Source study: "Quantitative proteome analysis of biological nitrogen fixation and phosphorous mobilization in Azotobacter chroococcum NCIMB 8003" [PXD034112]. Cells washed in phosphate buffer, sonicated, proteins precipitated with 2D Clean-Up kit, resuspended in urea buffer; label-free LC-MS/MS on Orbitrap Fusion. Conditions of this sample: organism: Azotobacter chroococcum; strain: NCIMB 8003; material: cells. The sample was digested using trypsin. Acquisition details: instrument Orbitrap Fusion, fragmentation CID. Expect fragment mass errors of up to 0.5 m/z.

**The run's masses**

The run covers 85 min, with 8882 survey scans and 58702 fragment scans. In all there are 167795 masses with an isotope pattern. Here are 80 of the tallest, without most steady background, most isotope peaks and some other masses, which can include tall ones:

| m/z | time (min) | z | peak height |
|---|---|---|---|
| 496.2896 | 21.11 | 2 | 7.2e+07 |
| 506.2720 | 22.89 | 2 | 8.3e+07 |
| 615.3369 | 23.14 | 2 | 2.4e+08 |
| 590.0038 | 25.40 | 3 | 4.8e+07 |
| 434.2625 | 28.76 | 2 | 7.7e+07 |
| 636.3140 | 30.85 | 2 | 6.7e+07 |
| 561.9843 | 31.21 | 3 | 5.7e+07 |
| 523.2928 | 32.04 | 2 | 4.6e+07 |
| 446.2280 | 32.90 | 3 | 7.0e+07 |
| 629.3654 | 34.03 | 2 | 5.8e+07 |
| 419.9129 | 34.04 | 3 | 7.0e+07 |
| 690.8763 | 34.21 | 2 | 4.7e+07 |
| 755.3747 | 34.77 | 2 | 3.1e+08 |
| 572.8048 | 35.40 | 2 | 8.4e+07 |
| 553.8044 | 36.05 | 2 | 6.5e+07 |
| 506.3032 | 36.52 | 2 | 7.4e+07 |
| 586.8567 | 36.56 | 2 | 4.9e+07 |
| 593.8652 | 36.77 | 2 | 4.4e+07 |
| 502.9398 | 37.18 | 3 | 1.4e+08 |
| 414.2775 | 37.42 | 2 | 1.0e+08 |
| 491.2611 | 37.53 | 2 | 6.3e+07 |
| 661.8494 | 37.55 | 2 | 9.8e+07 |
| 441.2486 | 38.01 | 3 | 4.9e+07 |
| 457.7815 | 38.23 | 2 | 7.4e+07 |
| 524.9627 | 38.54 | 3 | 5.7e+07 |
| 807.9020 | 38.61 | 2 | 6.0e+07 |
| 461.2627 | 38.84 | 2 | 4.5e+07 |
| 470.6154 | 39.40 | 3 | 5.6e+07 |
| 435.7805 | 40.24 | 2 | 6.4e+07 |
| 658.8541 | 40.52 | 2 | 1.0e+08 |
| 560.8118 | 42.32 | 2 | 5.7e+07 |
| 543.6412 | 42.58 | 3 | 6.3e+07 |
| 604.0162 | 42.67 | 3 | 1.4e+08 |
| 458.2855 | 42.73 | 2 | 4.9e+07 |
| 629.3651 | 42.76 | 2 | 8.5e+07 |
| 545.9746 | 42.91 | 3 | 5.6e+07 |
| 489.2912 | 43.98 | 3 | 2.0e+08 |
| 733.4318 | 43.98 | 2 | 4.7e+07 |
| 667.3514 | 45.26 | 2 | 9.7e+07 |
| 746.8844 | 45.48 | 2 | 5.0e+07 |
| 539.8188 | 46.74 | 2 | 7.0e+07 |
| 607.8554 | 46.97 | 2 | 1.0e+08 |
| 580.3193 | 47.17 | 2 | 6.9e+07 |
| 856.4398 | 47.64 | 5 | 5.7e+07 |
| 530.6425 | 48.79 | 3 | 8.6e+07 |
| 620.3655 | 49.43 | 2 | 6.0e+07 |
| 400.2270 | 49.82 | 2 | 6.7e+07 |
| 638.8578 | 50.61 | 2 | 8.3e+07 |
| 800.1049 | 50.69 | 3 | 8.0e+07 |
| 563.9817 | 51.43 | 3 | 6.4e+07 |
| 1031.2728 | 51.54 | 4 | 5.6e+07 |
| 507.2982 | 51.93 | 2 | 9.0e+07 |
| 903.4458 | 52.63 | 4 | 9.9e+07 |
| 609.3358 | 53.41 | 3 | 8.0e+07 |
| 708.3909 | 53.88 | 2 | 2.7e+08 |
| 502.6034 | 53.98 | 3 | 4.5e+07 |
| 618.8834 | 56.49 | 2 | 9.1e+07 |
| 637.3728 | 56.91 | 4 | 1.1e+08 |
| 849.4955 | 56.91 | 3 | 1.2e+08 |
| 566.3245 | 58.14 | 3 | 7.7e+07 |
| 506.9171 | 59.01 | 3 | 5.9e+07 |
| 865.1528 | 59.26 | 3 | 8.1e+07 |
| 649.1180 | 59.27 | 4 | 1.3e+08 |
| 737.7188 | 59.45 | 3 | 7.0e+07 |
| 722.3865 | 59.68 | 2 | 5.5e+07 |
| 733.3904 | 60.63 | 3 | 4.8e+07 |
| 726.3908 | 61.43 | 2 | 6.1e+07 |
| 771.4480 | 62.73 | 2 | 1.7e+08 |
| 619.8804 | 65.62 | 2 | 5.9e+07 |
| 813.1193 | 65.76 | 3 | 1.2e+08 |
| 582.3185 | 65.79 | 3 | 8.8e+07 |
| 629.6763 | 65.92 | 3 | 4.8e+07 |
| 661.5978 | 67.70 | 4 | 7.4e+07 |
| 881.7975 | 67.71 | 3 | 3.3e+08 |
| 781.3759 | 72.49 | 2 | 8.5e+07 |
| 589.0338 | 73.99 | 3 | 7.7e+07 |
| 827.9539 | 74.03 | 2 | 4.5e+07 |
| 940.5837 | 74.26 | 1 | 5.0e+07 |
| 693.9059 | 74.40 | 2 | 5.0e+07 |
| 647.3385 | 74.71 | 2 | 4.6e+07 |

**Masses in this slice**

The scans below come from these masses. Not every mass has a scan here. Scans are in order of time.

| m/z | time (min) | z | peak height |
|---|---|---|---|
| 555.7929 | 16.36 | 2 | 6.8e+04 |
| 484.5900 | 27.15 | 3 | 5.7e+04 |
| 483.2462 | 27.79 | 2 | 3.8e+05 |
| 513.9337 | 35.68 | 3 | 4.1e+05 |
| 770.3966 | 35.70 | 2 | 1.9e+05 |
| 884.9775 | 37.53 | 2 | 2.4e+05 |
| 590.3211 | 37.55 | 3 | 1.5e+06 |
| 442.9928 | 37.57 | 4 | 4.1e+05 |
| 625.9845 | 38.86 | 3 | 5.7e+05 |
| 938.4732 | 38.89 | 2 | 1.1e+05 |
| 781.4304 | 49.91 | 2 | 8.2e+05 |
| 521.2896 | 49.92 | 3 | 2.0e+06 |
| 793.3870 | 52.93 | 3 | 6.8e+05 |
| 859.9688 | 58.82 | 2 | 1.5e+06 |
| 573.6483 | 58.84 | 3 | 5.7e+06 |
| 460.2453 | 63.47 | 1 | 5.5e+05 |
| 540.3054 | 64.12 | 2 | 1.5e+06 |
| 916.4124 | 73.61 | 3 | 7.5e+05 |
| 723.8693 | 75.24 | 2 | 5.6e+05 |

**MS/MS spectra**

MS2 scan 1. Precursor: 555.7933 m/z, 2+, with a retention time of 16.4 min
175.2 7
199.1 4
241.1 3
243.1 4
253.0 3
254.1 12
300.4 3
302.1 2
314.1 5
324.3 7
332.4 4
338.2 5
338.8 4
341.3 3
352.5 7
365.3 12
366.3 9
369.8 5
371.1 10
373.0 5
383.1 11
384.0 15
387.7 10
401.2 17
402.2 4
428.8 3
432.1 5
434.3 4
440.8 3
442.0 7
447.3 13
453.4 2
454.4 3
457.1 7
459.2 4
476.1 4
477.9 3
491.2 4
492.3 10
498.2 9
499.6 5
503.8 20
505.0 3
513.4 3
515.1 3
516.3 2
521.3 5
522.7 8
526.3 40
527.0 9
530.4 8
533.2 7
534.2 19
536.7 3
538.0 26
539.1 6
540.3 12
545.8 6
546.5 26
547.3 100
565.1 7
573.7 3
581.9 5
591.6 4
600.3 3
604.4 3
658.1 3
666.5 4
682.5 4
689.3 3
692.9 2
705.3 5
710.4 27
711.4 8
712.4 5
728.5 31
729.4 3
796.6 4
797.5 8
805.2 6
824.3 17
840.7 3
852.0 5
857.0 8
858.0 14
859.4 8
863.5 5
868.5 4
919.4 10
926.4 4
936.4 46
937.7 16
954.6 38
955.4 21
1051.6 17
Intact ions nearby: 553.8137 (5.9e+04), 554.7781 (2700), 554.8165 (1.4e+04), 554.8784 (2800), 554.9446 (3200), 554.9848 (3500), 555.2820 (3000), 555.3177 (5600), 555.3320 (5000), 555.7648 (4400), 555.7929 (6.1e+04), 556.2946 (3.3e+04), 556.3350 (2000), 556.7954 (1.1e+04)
Fragment ions:
mz,ion
175.2,y1
401.2,y3
728.5,y6
954.6,y8
254.1,b2
383.1,b3
710.4,b6
936.4,b8
365.3,b3-H2O
919.4,b8-NH3
402.2,y3 M+1
729.4,y6 M+1
955.4,y8 M+1
Best hit: RPEAQQPER (prob. 80%)

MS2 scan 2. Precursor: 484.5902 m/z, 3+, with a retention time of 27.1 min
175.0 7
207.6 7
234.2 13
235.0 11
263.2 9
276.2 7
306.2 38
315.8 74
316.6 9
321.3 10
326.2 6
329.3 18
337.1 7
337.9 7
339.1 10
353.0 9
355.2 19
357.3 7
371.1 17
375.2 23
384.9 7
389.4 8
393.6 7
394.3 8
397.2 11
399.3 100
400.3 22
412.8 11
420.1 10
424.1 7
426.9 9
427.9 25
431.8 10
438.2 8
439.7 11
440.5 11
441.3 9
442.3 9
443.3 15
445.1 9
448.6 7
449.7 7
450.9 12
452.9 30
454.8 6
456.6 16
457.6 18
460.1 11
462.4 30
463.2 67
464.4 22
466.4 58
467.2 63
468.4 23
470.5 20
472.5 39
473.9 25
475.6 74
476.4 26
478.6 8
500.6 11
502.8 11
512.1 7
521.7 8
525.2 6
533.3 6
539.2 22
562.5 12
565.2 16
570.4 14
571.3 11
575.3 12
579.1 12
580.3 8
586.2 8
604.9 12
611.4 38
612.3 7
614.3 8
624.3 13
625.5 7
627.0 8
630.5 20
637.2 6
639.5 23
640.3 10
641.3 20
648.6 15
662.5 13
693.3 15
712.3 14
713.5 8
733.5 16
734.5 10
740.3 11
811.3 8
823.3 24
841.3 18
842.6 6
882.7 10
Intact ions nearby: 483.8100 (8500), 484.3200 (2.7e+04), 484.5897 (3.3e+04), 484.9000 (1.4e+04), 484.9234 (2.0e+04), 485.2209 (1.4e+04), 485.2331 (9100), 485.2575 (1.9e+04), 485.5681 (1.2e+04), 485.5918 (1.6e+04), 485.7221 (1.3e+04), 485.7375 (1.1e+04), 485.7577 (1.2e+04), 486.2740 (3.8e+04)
Fragment ions:
mz,ion
175.0,y1
375.2,y3
611.4,y5
306.2,y5^2
740.3,y6
811.3,y7
562.5,y10^2
648.6,y12^2
329.3,b3
442.3,b4
641.3,b6
321.3,b6^2
712.3,b7
841.3,b8
539.2,b10^2
639.5,b12^2 or y12-H2O^2
478.6,prec-H2O^3
612.3,y5 M+1
Best hit: RGDLQAAEHVAER (prob. 99%)

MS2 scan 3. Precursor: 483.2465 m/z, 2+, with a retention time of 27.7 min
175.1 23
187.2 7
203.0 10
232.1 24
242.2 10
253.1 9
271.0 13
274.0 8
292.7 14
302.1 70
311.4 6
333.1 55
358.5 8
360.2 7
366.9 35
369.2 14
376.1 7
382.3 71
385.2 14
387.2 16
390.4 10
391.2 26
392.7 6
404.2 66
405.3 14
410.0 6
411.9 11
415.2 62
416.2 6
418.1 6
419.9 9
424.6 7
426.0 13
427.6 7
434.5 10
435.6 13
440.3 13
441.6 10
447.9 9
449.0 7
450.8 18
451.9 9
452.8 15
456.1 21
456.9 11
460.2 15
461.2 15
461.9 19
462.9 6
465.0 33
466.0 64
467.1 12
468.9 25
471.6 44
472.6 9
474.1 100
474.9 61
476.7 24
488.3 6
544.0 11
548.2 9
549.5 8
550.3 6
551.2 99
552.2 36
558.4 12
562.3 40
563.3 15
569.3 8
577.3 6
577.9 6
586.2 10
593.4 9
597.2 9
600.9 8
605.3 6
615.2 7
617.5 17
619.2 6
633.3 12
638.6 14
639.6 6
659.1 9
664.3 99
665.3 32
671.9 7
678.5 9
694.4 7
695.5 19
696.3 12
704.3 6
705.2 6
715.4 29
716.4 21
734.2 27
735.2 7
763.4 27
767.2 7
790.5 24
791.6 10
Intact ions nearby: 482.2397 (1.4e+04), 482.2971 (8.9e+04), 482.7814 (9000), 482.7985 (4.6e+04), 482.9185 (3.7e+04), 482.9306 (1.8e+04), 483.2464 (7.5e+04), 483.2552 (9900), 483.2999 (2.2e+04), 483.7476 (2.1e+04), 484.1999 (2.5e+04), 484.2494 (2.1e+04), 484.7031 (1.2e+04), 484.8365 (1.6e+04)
Fragment ions:
mz,ion
232.1,y2
404.2,y4
551.2,y5
664.3,y6
763.4,y7
382.3,y7^2
203.0,b2
302.1,b3
415.2,b4
562.3,b5
633.3,b6
615.2,b6-H2O
274.0,a3
605.3,a6
175.1,y1 or a2
333.1,y3 or y6^2
387.2,y4-NH3 or a4
474.1,prec-H2O^2
405.3,y4 M+1
416.2,b4 M+1
552.2,y5 M+1
563.3,b5 M+1
665.3,y6 M+1
Best hit: SDVIM(ox)ATGR (prob. 99%)

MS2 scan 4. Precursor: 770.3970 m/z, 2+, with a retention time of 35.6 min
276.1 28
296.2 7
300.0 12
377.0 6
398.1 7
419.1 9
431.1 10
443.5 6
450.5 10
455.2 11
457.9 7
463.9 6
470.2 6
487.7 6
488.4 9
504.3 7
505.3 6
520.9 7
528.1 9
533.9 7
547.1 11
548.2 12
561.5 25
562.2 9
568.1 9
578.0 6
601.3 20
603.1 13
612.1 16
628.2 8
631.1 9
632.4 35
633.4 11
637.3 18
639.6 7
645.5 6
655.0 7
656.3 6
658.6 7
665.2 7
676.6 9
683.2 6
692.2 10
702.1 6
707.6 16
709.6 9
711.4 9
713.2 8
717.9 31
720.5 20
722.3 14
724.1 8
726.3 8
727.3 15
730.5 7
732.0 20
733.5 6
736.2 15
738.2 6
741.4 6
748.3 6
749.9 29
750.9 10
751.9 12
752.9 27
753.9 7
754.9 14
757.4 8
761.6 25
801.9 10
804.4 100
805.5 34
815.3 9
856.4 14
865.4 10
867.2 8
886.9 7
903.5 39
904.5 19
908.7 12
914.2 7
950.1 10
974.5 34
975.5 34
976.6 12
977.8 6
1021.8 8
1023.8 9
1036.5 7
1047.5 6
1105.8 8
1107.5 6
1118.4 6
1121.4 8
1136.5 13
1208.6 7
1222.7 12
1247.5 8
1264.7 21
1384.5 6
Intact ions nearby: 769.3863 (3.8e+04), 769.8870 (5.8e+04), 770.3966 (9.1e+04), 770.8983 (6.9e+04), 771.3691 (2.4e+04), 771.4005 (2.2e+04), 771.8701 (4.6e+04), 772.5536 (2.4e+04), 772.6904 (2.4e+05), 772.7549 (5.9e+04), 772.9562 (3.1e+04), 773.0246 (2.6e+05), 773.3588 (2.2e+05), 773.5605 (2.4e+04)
Fragment ions:
mz,ion
276.1,y2
504.3,y4
632.4,y5
804.4,y7
903.5,y8
974.5,y9
487.7,y9^2
561.5,y10^2
1222.7,y11
676.6,y12^2
419.1,b4
637.3,b6
736.2,b7
1036.5,b10
1264.7,b12
717.9,y13-H2O^2
300.0,b3-H2O
548.2,b5-H2O
1247.5,b12-NH3
761.6,prec-H2O^2
633.4,y5 M+1
805.5,y7 M+1
904.5,y8 M+1
Best hit: STETFAVGDKVETR (prob. 99%)

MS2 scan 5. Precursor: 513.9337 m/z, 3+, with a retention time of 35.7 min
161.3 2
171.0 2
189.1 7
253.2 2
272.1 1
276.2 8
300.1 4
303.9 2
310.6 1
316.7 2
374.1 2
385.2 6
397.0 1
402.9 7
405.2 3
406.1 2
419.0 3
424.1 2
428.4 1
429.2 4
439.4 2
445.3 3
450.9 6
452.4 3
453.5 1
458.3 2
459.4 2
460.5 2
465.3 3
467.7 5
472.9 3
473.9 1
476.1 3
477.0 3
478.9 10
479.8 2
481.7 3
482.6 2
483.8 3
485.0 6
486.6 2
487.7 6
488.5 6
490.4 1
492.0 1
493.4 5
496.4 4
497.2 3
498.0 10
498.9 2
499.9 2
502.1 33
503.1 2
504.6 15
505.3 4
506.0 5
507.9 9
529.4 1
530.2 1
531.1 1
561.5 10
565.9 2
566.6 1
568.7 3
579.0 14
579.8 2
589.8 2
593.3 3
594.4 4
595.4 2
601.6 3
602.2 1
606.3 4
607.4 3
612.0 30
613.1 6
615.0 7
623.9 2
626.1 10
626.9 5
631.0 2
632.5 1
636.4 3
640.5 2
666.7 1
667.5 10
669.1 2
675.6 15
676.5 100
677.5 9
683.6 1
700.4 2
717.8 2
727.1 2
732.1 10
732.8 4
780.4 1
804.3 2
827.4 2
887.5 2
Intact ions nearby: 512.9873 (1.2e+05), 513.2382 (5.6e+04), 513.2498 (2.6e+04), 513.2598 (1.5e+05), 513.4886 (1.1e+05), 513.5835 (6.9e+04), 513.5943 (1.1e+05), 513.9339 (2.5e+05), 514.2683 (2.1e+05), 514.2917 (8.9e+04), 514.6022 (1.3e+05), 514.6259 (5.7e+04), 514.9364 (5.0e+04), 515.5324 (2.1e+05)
The same neutral mass as scan 4, in a different charge state and at about the same time. Shared peaks include that scan's y2, y7, y10^2 and y12^2.
Fragment ions:
mz,ion
276.2,y2
405.2,y3
804.3,y7
452.4,y8^2
561.5,y10^2
612.0,y11^2
676.5,y12^2
727.1,y13^2
189.1,b2
478.9,y9-H2O^2
667.5,y12-H2O^2
300.1,b3-H2O
507.9,prec-H2O^3
Best hit: STETFAVGDKVETR (prob. 99%)

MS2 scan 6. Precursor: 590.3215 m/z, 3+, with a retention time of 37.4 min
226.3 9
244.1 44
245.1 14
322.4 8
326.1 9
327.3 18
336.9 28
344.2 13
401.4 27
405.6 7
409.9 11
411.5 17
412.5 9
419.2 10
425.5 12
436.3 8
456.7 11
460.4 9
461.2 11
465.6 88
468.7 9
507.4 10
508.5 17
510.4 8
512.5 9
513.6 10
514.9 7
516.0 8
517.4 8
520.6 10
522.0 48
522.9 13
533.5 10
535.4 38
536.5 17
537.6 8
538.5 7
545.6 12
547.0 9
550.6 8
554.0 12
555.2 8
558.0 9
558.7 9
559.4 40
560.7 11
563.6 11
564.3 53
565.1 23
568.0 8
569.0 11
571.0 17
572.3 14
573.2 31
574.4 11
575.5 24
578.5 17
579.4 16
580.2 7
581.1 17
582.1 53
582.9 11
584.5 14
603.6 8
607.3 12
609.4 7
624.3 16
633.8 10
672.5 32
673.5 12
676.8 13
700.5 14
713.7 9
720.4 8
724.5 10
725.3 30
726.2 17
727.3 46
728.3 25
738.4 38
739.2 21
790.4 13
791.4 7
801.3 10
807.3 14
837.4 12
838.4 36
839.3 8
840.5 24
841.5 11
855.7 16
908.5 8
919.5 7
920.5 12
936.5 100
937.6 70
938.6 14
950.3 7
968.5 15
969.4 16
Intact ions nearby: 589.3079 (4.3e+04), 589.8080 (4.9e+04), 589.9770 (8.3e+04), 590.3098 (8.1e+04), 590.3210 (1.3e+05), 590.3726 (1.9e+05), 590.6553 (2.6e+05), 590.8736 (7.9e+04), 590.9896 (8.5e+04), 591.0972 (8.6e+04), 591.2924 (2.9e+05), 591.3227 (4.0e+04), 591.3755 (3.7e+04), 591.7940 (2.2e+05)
Fragment ions:
mz,ion
322.4,y2
436.3,y3
564.3,y4
727.3,y5
840.5,y6
968.5,y7
535.4,b5
672.5,b6
336.9,b6^2
401.4,b7^2
465.6,b8^2
522.0,b9^2
603.6,b10^2
724.5,b12^2
419.2,y3-NH3
517.4,b5-H2O
536.5,b5 M+1
565.1,y4 M+1
673.5,b6 M+1
728.3,y5 M+1
841.5,y6 M+1
Best hit: RPAPLHEQLYQNFR (prob. 99%)

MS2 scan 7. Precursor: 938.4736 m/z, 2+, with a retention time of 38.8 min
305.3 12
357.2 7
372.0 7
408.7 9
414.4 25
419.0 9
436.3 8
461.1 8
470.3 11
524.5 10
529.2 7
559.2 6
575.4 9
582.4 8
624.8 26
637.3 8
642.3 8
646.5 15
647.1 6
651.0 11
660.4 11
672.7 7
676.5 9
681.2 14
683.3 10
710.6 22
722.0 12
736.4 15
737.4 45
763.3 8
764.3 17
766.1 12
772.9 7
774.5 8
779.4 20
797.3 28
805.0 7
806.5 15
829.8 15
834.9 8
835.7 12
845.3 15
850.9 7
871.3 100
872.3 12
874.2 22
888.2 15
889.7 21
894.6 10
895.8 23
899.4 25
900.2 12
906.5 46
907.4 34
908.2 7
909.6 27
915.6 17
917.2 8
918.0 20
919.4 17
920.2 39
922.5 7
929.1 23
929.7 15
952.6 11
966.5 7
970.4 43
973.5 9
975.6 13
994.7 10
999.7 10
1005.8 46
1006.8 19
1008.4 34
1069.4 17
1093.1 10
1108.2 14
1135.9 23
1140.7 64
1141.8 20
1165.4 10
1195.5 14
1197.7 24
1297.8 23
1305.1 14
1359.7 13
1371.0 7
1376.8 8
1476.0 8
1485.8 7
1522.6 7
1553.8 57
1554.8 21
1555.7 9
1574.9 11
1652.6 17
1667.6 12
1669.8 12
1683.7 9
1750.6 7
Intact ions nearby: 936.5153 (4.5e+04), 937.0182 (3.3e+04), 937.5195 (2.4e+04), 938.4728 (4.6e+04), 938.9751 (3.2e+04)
Fragment ions:
mz,ion
774.5,y7
871.3,y8
970.4,y9
1140.7,y11
1553.8,y15
1667.6,y16
637.3,b6
736.4,b7
906.5,b9
1005.8,b10
952.6,y9-H2O
305.3,b3-H2O
779.4,a8
929.7,prec-H2O^2
872.3,y8 M+1
1006.8,b10 M+1
1141.8,y11 M+1
1554.8,y15 M+1
Best hit: HANPC(cam)GVAVVPENEGGIR (prob. 99%)

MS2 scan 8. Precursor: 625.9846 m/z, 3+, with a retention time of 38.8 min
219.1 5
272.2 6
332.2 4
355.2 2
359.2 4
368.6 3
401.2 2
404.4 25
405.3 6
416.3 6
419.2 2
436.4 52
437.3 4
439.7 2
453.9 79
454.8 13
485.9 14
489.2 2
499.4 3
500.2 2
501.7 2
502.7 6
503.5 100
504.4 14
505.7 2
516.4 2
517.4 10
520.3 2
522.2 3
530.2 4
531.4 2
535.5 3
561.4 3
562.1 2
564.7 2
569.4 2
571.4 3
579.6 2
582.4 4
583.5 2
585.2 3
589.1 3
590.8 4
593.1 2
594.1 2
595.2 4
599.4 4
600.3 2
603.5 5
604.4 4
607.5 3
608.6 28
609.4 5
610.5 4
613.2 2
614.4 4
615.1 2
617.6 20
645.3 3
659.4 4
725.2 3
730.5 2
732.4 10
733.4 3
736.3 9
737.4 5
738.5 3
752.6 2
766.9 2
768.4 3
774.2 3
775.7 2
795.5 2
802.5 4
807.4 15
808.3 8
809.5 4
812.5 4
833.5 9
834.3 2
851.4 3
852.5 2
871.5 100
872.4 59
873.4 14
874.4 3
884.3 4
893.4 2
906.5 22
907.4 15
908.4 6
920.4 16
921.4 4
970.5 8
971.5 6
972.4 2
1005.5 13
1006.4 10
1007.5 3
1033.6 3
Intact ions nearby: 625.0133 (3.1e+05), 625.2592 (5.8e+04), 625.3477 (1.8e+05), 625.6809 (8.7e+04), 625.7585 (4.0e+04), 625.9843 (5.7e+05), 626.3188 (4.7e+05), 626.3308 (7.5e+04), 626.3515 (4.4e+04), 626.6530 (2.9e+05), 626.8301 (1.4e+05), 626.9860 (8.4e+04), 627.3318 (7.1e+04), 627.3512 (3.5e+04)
The same neutral mass as scan 7, at another charge and at about the same time. The peaks in common include that scan's b7, b9, b10, y8 and y9.
Fragment ions:
mz,ion
645.3,y6
871.5,y8
436.4,y8^2
970.5,y9
485.9,y9^2
736.3,b7
807.4,b8
404.4,b8^2
906.5,b9
453.9,b9^2
1005.5,b10
503.5,b10^2
851.4,b17^2
737.4,b7 M+1
808.3,b8 M+1
872.4,y8 M+1
907.4,b9 M+1
971.5,y9 M+1
1006.4,b10 M+1
Best hit: HANPC(cam)GVAVVPENEGGIR (prob. 99%)

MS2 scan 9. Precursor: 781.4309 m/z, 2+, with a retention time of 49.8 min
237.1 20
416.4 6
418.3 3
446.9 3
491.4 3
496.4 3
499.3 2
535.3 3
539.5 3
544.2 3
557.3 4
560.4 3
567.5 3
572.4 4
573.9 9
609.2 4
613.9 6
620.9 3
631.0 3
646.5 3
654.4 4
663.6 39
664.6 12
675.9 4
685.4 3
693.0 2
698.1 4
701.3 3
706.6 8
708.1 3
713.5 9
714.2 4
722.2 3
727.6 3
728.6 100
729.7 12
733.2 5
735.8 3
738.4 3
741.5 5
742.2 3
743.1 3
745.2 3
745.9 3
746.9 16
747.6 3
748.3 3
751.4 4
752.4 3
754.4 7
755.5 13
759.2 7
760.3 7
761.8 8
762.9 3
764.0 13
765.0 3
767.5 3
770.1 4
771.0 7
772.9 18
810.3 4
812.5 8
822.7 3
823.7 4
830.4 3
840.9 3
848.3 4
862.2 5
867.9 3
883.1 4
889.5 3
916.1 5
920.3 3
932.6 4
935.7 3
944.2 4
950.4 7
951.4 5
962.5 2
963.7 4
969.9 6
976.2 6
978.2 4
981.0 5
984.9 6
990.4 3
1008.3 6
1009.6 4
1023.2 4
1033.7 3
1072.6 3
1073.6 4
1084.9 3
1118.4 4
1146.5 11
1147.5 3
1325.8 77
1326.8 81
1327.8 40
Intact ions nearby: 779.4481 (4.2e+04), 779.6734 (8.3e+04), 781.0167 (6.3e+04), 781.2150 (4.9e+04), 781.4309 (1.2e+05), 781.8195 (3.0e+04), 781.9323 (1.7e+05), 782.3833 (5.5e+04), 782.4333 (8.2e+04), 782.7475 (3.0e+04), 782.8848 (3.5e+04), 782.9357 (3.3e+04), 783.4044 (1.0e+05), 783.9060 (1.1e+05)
Fragment ions:
mz,ion
416.4,y3
572.4,y5
701.3,y6
830.4,y7
1072.6,y9
1325.8,y12
663.6,y12^2
237.1,b2
990.4,b9
1146.5,b11
573.9,b11^2
1147.5,b11 M+1
1326.8,y12 M+1
Best hit: HVPGVELEEGVLQR (prob. 90%)

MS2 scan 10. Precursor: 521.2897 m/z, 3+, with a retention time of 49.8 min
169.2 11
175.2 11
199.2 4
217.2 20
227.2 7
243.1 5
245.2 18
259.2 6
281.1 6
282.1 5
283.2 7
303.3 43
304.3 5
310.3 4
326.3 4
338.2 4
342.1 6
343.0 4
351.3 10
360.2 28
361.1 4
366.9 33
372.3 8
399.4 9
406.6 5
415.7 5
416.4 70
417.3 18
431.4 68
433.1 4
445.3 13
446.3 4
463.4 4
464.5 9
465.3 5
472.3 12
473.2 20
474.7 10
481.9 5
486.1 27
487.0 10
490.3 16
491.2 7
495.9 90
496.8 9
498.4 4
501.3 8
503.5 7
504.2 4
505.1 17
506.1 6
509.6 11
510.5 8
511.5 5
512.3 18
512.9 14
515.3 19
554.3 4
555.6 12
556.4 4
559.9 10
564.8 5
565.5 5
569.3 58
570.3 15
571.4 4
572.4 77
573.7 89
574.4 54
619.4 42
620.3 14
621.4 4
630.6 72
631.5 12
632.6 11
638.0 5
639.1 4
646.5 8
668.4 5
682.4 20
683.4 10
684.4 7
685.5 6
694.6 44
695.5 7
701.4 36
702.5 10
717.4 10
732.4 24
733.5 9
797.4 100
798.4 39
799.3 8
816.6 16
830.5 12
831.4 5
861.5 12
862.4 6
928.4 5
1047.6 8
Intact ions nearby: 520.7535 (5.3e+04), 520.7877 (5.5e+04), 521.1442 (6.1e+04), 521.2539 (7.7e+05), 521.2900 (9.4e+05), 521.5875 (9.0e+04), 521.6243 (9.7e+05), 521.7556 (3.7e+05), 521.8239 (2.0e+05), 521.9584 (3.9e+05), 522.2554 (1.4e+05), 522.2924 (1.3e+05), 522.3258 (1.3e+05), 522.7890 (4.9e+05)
Same neutral mass as scan 9, at another charge and at about the same time. Recurring here: scan 9's b11^2, y3, y5, y6 and y7.
Fragment ions:
mz,ion
175.2,y1
303.3,y2
416.4,y3
515.3,y4
572.4,y5
701.4,y6
351.3,y6^2
830.5,y7
415.7,y7^2
490.3,b5
619.4,b6
732.4,b7
366.9,b7^2
861.5,b8
431.4,b8^2
495.9,b9^2
1047.6,b10
573.7,b11^2
630.6,b12^2
694.6,b13^2
554.3,y5-H2O
472.3,y8^2 or b5-H2O
417.3,y3 M+1
491.2,b5 M+1
620.3,b6 M+1
702.5,y6 M+1
733.5,b7 M+1
831.4,y7 M+1
862.4,b8 M+1
Best hit: HVPGVELEEGVLQR (prob. 99%)

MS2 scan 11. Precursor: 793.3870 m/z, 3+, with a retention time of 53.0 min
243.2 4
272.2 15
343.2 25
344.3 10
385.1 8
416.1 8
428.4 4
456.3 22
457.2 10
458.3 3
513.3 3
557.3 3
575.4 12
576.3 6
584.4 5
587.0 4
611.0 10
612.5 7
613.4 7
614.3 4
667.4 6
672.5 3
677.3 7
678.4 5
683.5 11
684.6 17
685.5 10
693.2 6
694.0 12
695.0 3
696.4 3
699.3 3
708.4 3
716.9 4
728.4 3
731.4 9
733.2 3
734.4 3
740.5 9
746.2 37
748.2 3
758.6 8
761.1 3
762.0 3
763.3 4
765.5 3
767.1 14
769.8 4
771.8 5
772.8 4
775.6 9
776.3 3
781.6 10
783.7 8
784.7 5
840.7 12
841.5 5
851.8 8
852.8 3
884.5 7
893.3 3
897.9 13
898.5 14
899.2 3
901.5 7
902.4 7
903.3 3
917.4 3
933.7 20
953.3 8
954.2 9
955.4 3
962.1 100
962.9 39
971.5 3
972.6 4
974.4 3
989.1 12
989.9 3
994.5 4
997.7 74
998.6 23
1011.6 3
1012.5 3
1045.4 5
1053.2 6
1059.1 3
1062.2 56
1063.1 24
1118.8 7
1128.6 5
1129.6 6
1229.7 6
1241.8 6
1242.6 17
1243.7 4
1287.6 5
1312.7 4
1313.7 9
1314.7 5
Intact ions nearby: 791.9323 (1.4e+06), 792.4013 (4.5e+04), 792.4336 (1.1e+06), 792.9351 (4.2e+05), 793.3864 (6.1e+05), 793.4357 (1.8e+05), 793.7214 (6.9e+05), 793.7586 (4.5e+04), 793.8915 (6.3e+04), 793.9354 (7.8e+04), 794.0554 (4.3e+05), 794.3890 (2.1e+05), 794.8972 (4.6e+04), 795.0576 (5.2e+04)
Fragment ions: no ion series assigned
Best hit: not identified

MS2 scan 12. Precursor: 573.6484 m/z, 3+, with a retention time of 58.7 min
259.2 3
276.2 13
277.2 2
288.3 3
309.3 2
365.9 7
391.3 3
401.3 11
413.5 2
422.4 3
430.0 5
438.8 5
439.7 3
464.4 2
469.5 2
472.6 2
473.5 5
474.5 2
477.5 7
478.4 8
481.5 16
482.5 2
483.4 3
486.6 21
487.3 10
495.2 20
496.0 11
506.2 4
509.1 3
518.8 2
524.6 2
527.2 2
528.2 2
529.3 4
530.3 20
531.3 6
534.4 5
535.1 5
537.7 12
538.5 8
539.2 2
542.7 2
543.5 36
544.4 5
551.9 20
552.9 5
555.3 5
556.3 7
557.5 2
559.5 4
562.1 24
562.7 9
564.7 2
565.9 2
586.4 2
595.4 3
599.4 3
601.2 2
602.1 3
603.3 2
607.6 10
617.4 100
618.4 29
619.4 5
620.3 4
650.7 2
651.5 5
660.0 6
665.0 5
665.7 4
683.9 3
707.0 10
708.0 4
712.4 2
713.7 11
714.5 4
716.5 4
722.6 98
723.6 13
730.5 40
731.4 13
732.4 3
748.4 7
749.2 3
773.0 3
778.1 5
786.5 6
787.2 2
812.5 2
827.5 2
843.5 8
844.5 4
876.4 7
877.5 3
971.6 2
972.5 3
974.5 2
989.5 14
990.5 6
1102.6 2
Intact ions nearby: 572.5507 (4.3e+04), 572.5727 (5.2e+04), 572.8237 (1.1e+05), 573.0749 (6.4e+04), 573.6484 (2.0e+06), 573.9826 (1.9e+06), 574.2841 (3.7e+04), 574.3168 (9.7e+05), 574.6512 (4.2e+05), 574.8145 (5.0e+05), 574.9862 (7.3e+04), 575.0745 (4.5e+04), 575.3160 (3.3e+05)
Fragment ions:
mz,ion
288.3,y2
401.3,y3
530.3,y4
617.4,y5
730.5,y6
843.5,y7
422.4,y7^2
607.6,y10^2
665.0,y11^2
722.6,y12^2
786.5,y13^2
276.2,b2
391.3,b3
506.2,b4
748.4,b6
876.4,b7
438.8,b7^2
989.5,b8
495.2,b8^2
1102.6,b9
551.9,b9^2
595.4,b10^2
716.5,b12^2
773.0,b13^2
599.4,y5-H2O
259.2,b2-NH3
486.6,y8^2 or b8-H2O^2
531.3,y4 M+1
618.4,y5 M+1
731.4,y6 M+1
749.2,b6 M+1
844.5,y7 M+1
877.5,b7 M+1
990.5,b8 M+1
Best hit: FQDDNKQLISEIIR (prob. 99%)

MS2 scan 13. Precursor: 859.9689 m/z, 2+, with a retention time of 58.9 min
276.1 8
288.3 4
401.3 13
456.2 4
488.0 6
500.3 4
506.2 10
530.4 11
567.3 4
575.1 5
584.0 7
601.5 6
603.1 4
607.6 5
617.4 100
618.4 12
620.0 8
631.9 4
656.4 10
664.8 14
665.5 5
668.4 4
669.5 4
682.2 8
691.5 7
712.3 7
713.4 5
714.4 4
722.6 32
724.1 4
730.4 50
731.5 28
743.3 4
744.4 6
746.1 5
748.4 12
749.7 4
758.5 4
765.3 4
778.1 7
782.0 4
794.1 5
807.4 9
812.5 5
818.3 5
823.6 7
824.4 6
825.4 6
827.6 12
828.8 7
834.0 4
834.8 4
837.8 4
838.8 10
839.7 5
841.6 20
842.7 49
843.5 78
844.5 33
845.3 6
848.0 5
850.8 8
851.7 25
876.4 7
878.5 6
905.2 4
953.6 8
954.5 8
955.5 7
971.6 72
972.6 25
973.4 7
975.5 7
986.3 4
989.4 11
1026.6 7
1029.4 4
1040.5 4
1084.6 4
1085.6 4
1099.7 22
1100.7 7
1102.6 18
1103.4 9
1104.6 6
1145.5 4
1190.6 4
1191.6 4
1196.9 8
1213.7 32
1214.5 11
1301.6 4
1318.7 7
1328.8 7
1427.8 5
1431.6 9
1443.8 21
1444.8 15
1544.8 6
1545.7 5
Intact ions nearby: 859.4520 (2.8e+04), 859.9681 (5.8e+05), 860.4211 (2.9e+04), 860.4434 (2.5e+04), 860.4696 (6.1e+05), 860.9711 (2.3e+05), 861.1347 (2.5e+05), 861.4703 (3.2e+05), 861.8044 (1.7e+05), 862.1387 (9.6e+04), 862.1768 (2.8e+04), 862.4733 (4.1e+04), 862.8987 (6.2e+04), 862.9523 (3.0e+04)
Same neutral mass as scan 12, at another charge and at about the same time. Recurring here: scan 12's y2, y3, y4, y5, y6, y7, y11^2 and y12^2.
Fragment ions:
mz,ion
288.3,y2
401.3,y3
530.4,y4
617.4,y5
730.4,y6
843.5,y7
971.6,y8
1099.7,y9
1213.7,y10
1328.8,y11
664.8,y11^2
1443.8,y12
722.6,y12^2
276.1,b2
506.2,b4
748.4,b6
876.4,b7
989.4,b8
1102.6,b9
1318.7,b11
1431.6,b12
1544.8,b13
953.6,y8-H2O
1084.6,b9-H2O
1301.6,b11-NH3
618.4,y5 M+1
731.5,y6 M+1
844.5,y7 M+1
972.6,y8 M+1
1100.7,y9 M+1
1103.4,b9 M+1
1214.5,y10 M+1
1444.8,y12 M+1
1545.7,b13 M+1
Best hit: FQDDNKQLISEIIR (prob. 99%)

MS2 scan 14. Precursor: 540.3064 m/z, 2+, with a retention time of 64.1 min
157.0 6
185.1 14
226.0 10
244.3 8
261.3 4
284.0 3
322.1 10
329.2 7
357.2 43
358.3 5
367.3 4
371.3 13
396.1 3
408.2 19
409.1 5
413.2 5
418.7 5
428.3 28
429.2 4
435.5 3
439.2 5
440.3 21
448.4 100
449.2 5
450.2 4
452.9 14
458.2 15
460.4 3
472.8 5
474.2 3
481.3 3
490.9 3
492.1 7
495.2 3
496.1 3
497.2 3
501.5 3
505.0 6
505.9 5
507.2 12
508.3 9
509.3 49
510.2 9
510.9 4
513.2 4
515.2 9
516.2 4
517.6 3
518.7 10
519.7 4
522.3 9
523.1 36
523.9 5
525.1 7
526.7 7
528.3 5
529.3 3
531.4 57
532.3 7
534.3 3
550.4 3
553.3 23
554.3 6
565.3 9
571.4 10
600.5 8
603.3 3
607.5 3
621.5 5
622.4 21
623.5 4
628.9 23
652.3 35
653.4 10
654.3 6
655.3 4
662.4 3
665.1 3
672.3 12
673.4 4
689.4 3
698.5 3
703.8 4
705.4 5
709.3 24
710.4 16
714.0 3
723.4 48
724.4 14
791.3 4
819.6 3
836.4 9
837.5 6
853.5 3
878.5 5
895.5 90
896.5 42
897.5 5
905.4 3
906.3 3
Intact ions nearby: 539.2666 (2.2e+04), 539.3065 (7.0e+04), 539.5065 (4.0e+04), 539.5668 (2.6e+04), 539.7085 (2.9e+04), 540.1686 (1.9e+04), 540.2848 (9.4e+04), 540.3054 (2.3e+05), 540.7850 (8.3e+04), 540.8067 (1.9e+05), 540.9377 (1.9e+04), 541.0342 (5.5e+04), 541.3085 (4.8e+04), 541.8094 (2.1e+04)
Fragment ions:
mz,ion
408.2,y3
509.3,y4
622.4,y5
709.3,y6
895.5,y7
448.4,y7^2
185.1,b2
371.3,b3
458.2,b4
571.4,b5
672.3,b6
878.5,y7-NH3
440.3,b4-H2O
553.3,b5-H2O
531.4,prec-H2O^2
409.1,y3 M+1
510.2,y4 M+1
554.3,b5-H2O M+1
623.5,y5 M+1
673.4,b6 M+1
896.5,y7 M+1
Best hit: AIWSITFNK (prob. 99%)

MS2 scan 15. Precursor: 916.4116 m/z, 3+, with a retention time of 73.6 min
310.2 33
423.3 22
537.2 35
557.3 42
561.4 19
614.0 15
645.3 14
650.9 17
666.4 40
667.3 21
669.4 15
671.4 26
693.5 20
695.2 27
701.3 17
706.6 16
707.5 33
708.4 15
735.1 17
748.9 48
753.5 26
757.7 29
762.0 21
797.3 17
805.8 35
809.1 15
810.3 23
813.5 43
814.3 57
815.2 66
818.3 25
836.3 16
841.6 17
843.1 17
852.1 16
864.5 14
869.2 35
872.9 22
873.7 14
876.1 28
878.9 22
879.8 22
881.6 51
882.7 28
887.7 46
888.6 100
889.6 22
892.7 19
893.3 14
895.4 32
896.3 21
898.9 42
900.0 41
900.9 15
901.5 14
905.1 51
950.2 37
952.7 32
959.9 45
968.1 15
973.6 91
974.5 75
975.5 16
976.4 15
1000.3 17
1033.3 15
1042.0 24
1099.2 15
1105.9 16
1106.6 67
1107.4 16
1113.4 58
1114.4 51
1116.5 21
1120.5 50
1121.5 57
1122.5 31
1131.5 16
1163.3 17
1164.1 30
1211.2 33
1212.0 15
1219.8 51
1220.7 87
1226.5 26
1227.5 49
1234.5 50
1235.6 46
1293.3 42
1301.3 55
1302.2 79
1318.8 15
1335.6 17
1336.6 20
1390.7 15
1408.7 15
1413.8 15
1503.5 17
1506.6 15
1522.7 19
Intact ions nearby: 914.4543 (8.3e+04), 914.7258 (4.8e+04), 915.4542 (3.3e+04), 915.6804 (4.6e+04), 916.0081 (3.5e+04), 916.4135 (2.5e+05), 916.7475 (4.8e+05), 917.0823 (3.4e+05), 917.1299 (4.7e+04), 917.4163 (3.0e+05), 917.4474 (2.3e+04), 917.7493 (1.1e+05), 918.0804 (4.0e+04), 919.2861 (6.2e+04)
Fragment ions:
mz,ion
310.2,y2
423.3,y3
537.2,y4
666.4,y5
813.5,y6
973.6,y7
1120.5,y8
1234.5,y9
1335.6,y10
893.3,b8
1113.4,b10
557.3,b10^2
1226.5,b11
614.0,b11^2
671.4,b12^2
757.7,b14^2
814.3,b15^2
887.7,b16^2
968.1,b17^2
1105.9,b19^2
1163.3,b20^2
1219.8,b21^2
1301.3,b22^2
809.1,y13-H2O^2
878.9,b16-H2O^2
667.3,y5 M+1
1114.4,b10 M+1
1235.6,y9 M+1
Best hit: RFDC(cam)GGAEGYIDATNFC(cam)FENLYK (prob. 99%)

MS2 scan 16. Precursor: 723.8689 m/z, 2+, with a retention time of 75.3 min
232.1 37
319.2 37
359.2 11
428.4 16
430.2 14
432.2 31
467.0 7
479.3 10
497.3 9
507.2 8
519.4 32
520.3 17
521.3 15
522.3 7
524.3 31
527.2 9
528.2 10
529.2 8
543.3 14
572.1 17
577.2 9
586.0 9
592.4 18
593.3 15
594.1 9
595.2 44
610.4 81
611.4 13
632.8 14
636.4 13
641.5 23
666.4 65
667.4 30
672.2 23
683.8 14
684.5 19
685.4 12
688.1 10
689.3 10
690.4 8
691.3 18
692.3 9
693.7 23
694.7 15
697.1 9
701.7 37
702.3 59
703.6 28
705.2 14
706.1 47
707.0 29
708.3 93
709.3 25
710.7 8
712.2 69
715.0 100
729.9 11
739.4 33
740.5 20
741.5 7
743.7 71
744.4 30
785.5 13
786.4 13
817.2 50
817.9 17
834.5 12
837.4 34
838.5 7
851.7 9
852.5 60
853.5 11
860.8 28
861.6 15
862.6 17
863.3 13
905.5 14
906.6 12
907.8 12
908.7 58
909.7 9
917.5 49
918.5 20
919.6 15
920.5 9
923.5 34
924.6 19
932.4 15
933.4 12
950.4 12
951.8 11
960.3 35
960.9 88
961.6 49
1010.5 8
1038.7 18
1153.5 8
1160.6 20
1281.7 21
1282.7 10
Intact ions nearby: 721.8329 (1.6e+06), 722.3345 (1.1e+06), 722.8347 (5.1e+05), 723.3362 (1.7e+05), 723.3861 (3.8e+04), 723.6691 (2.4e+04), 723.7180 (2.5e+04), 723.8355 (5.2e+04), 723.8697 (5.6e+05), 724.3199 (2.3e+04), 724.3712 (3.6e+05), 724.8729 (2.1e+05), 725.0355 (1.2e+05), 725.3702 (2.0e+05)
Fragment ions:
mz,ion
524.3,y4
595.2,y5
708.3,y6
837.4,y7
950.4,y8
1160.6,y10
497.3,b6
610.4,b7
739.4,b8
852.5,b9
923.5,b10
1038.7,b11
1153.5,b12
1281.7,b13
507.2,y4-NH3
691.3,y6-NH3
932.4,y8-H2O
479.3,b6-H2O
592.4,b7-H2O
834.5,b9-H2O
905.5,b10-H2O
1010.5,a11
715.0,prec-H2O^2
611.4,b7 M+1
692.3,y6-NH3 M+1
709.3,y6 M+1
740.5,b8 M+1
838.5,y7 M+1
853.5,b9 M+1
924.6,b10 M+1
1282.7,b13 M+1
Best hit: AGSAPLLELADDQF (prob. 99%)

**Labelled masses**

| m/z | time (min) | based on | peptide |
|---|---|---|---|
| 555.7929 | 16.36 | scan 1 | RPEAQQPER (uncertain) |
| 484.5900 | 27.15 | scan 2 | RGDLQAAEHVAER |
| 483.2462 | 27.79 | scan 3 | SDVIM(ox)ATGR |
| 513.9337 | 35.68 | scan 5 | STETFAVGDKVETR |
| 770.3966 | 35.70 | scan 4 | STETFAVGDKVETR |
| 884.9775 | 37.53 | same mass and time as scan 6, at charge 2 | RPAPLHEQLYQNFR |
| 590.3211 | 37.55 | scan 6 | RPAPLHEQLYQNFR |
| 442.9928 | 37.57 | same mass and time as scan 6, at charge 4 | RPAPLHEQLYQNFR |
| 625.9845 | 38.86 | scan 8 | HANPC(cam)GVAVVPENEGGIR |
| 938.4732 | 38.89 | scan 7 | HANPC(cam)GVAVVPENEGGIR |
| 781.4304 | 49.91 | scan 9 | HVPGVELEEGVLQR |
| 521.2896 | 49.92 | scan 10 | HVPGVELEEGVLQR |
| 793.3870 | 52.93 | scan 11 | unknown |
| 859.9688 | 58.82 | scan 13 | FQDDNKQLISEIIR |
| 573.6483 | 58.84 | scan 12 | FQDDNKQLISEIIR |
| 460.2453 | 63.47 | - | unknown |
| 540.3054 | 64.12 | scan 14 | AIWSITFNK |
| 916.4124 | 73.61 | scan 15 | RFDC(cam)GGAEGYIDATNFC(cam)FENLYK |
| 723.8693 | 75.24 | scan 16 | AGSAPLLELADDQF |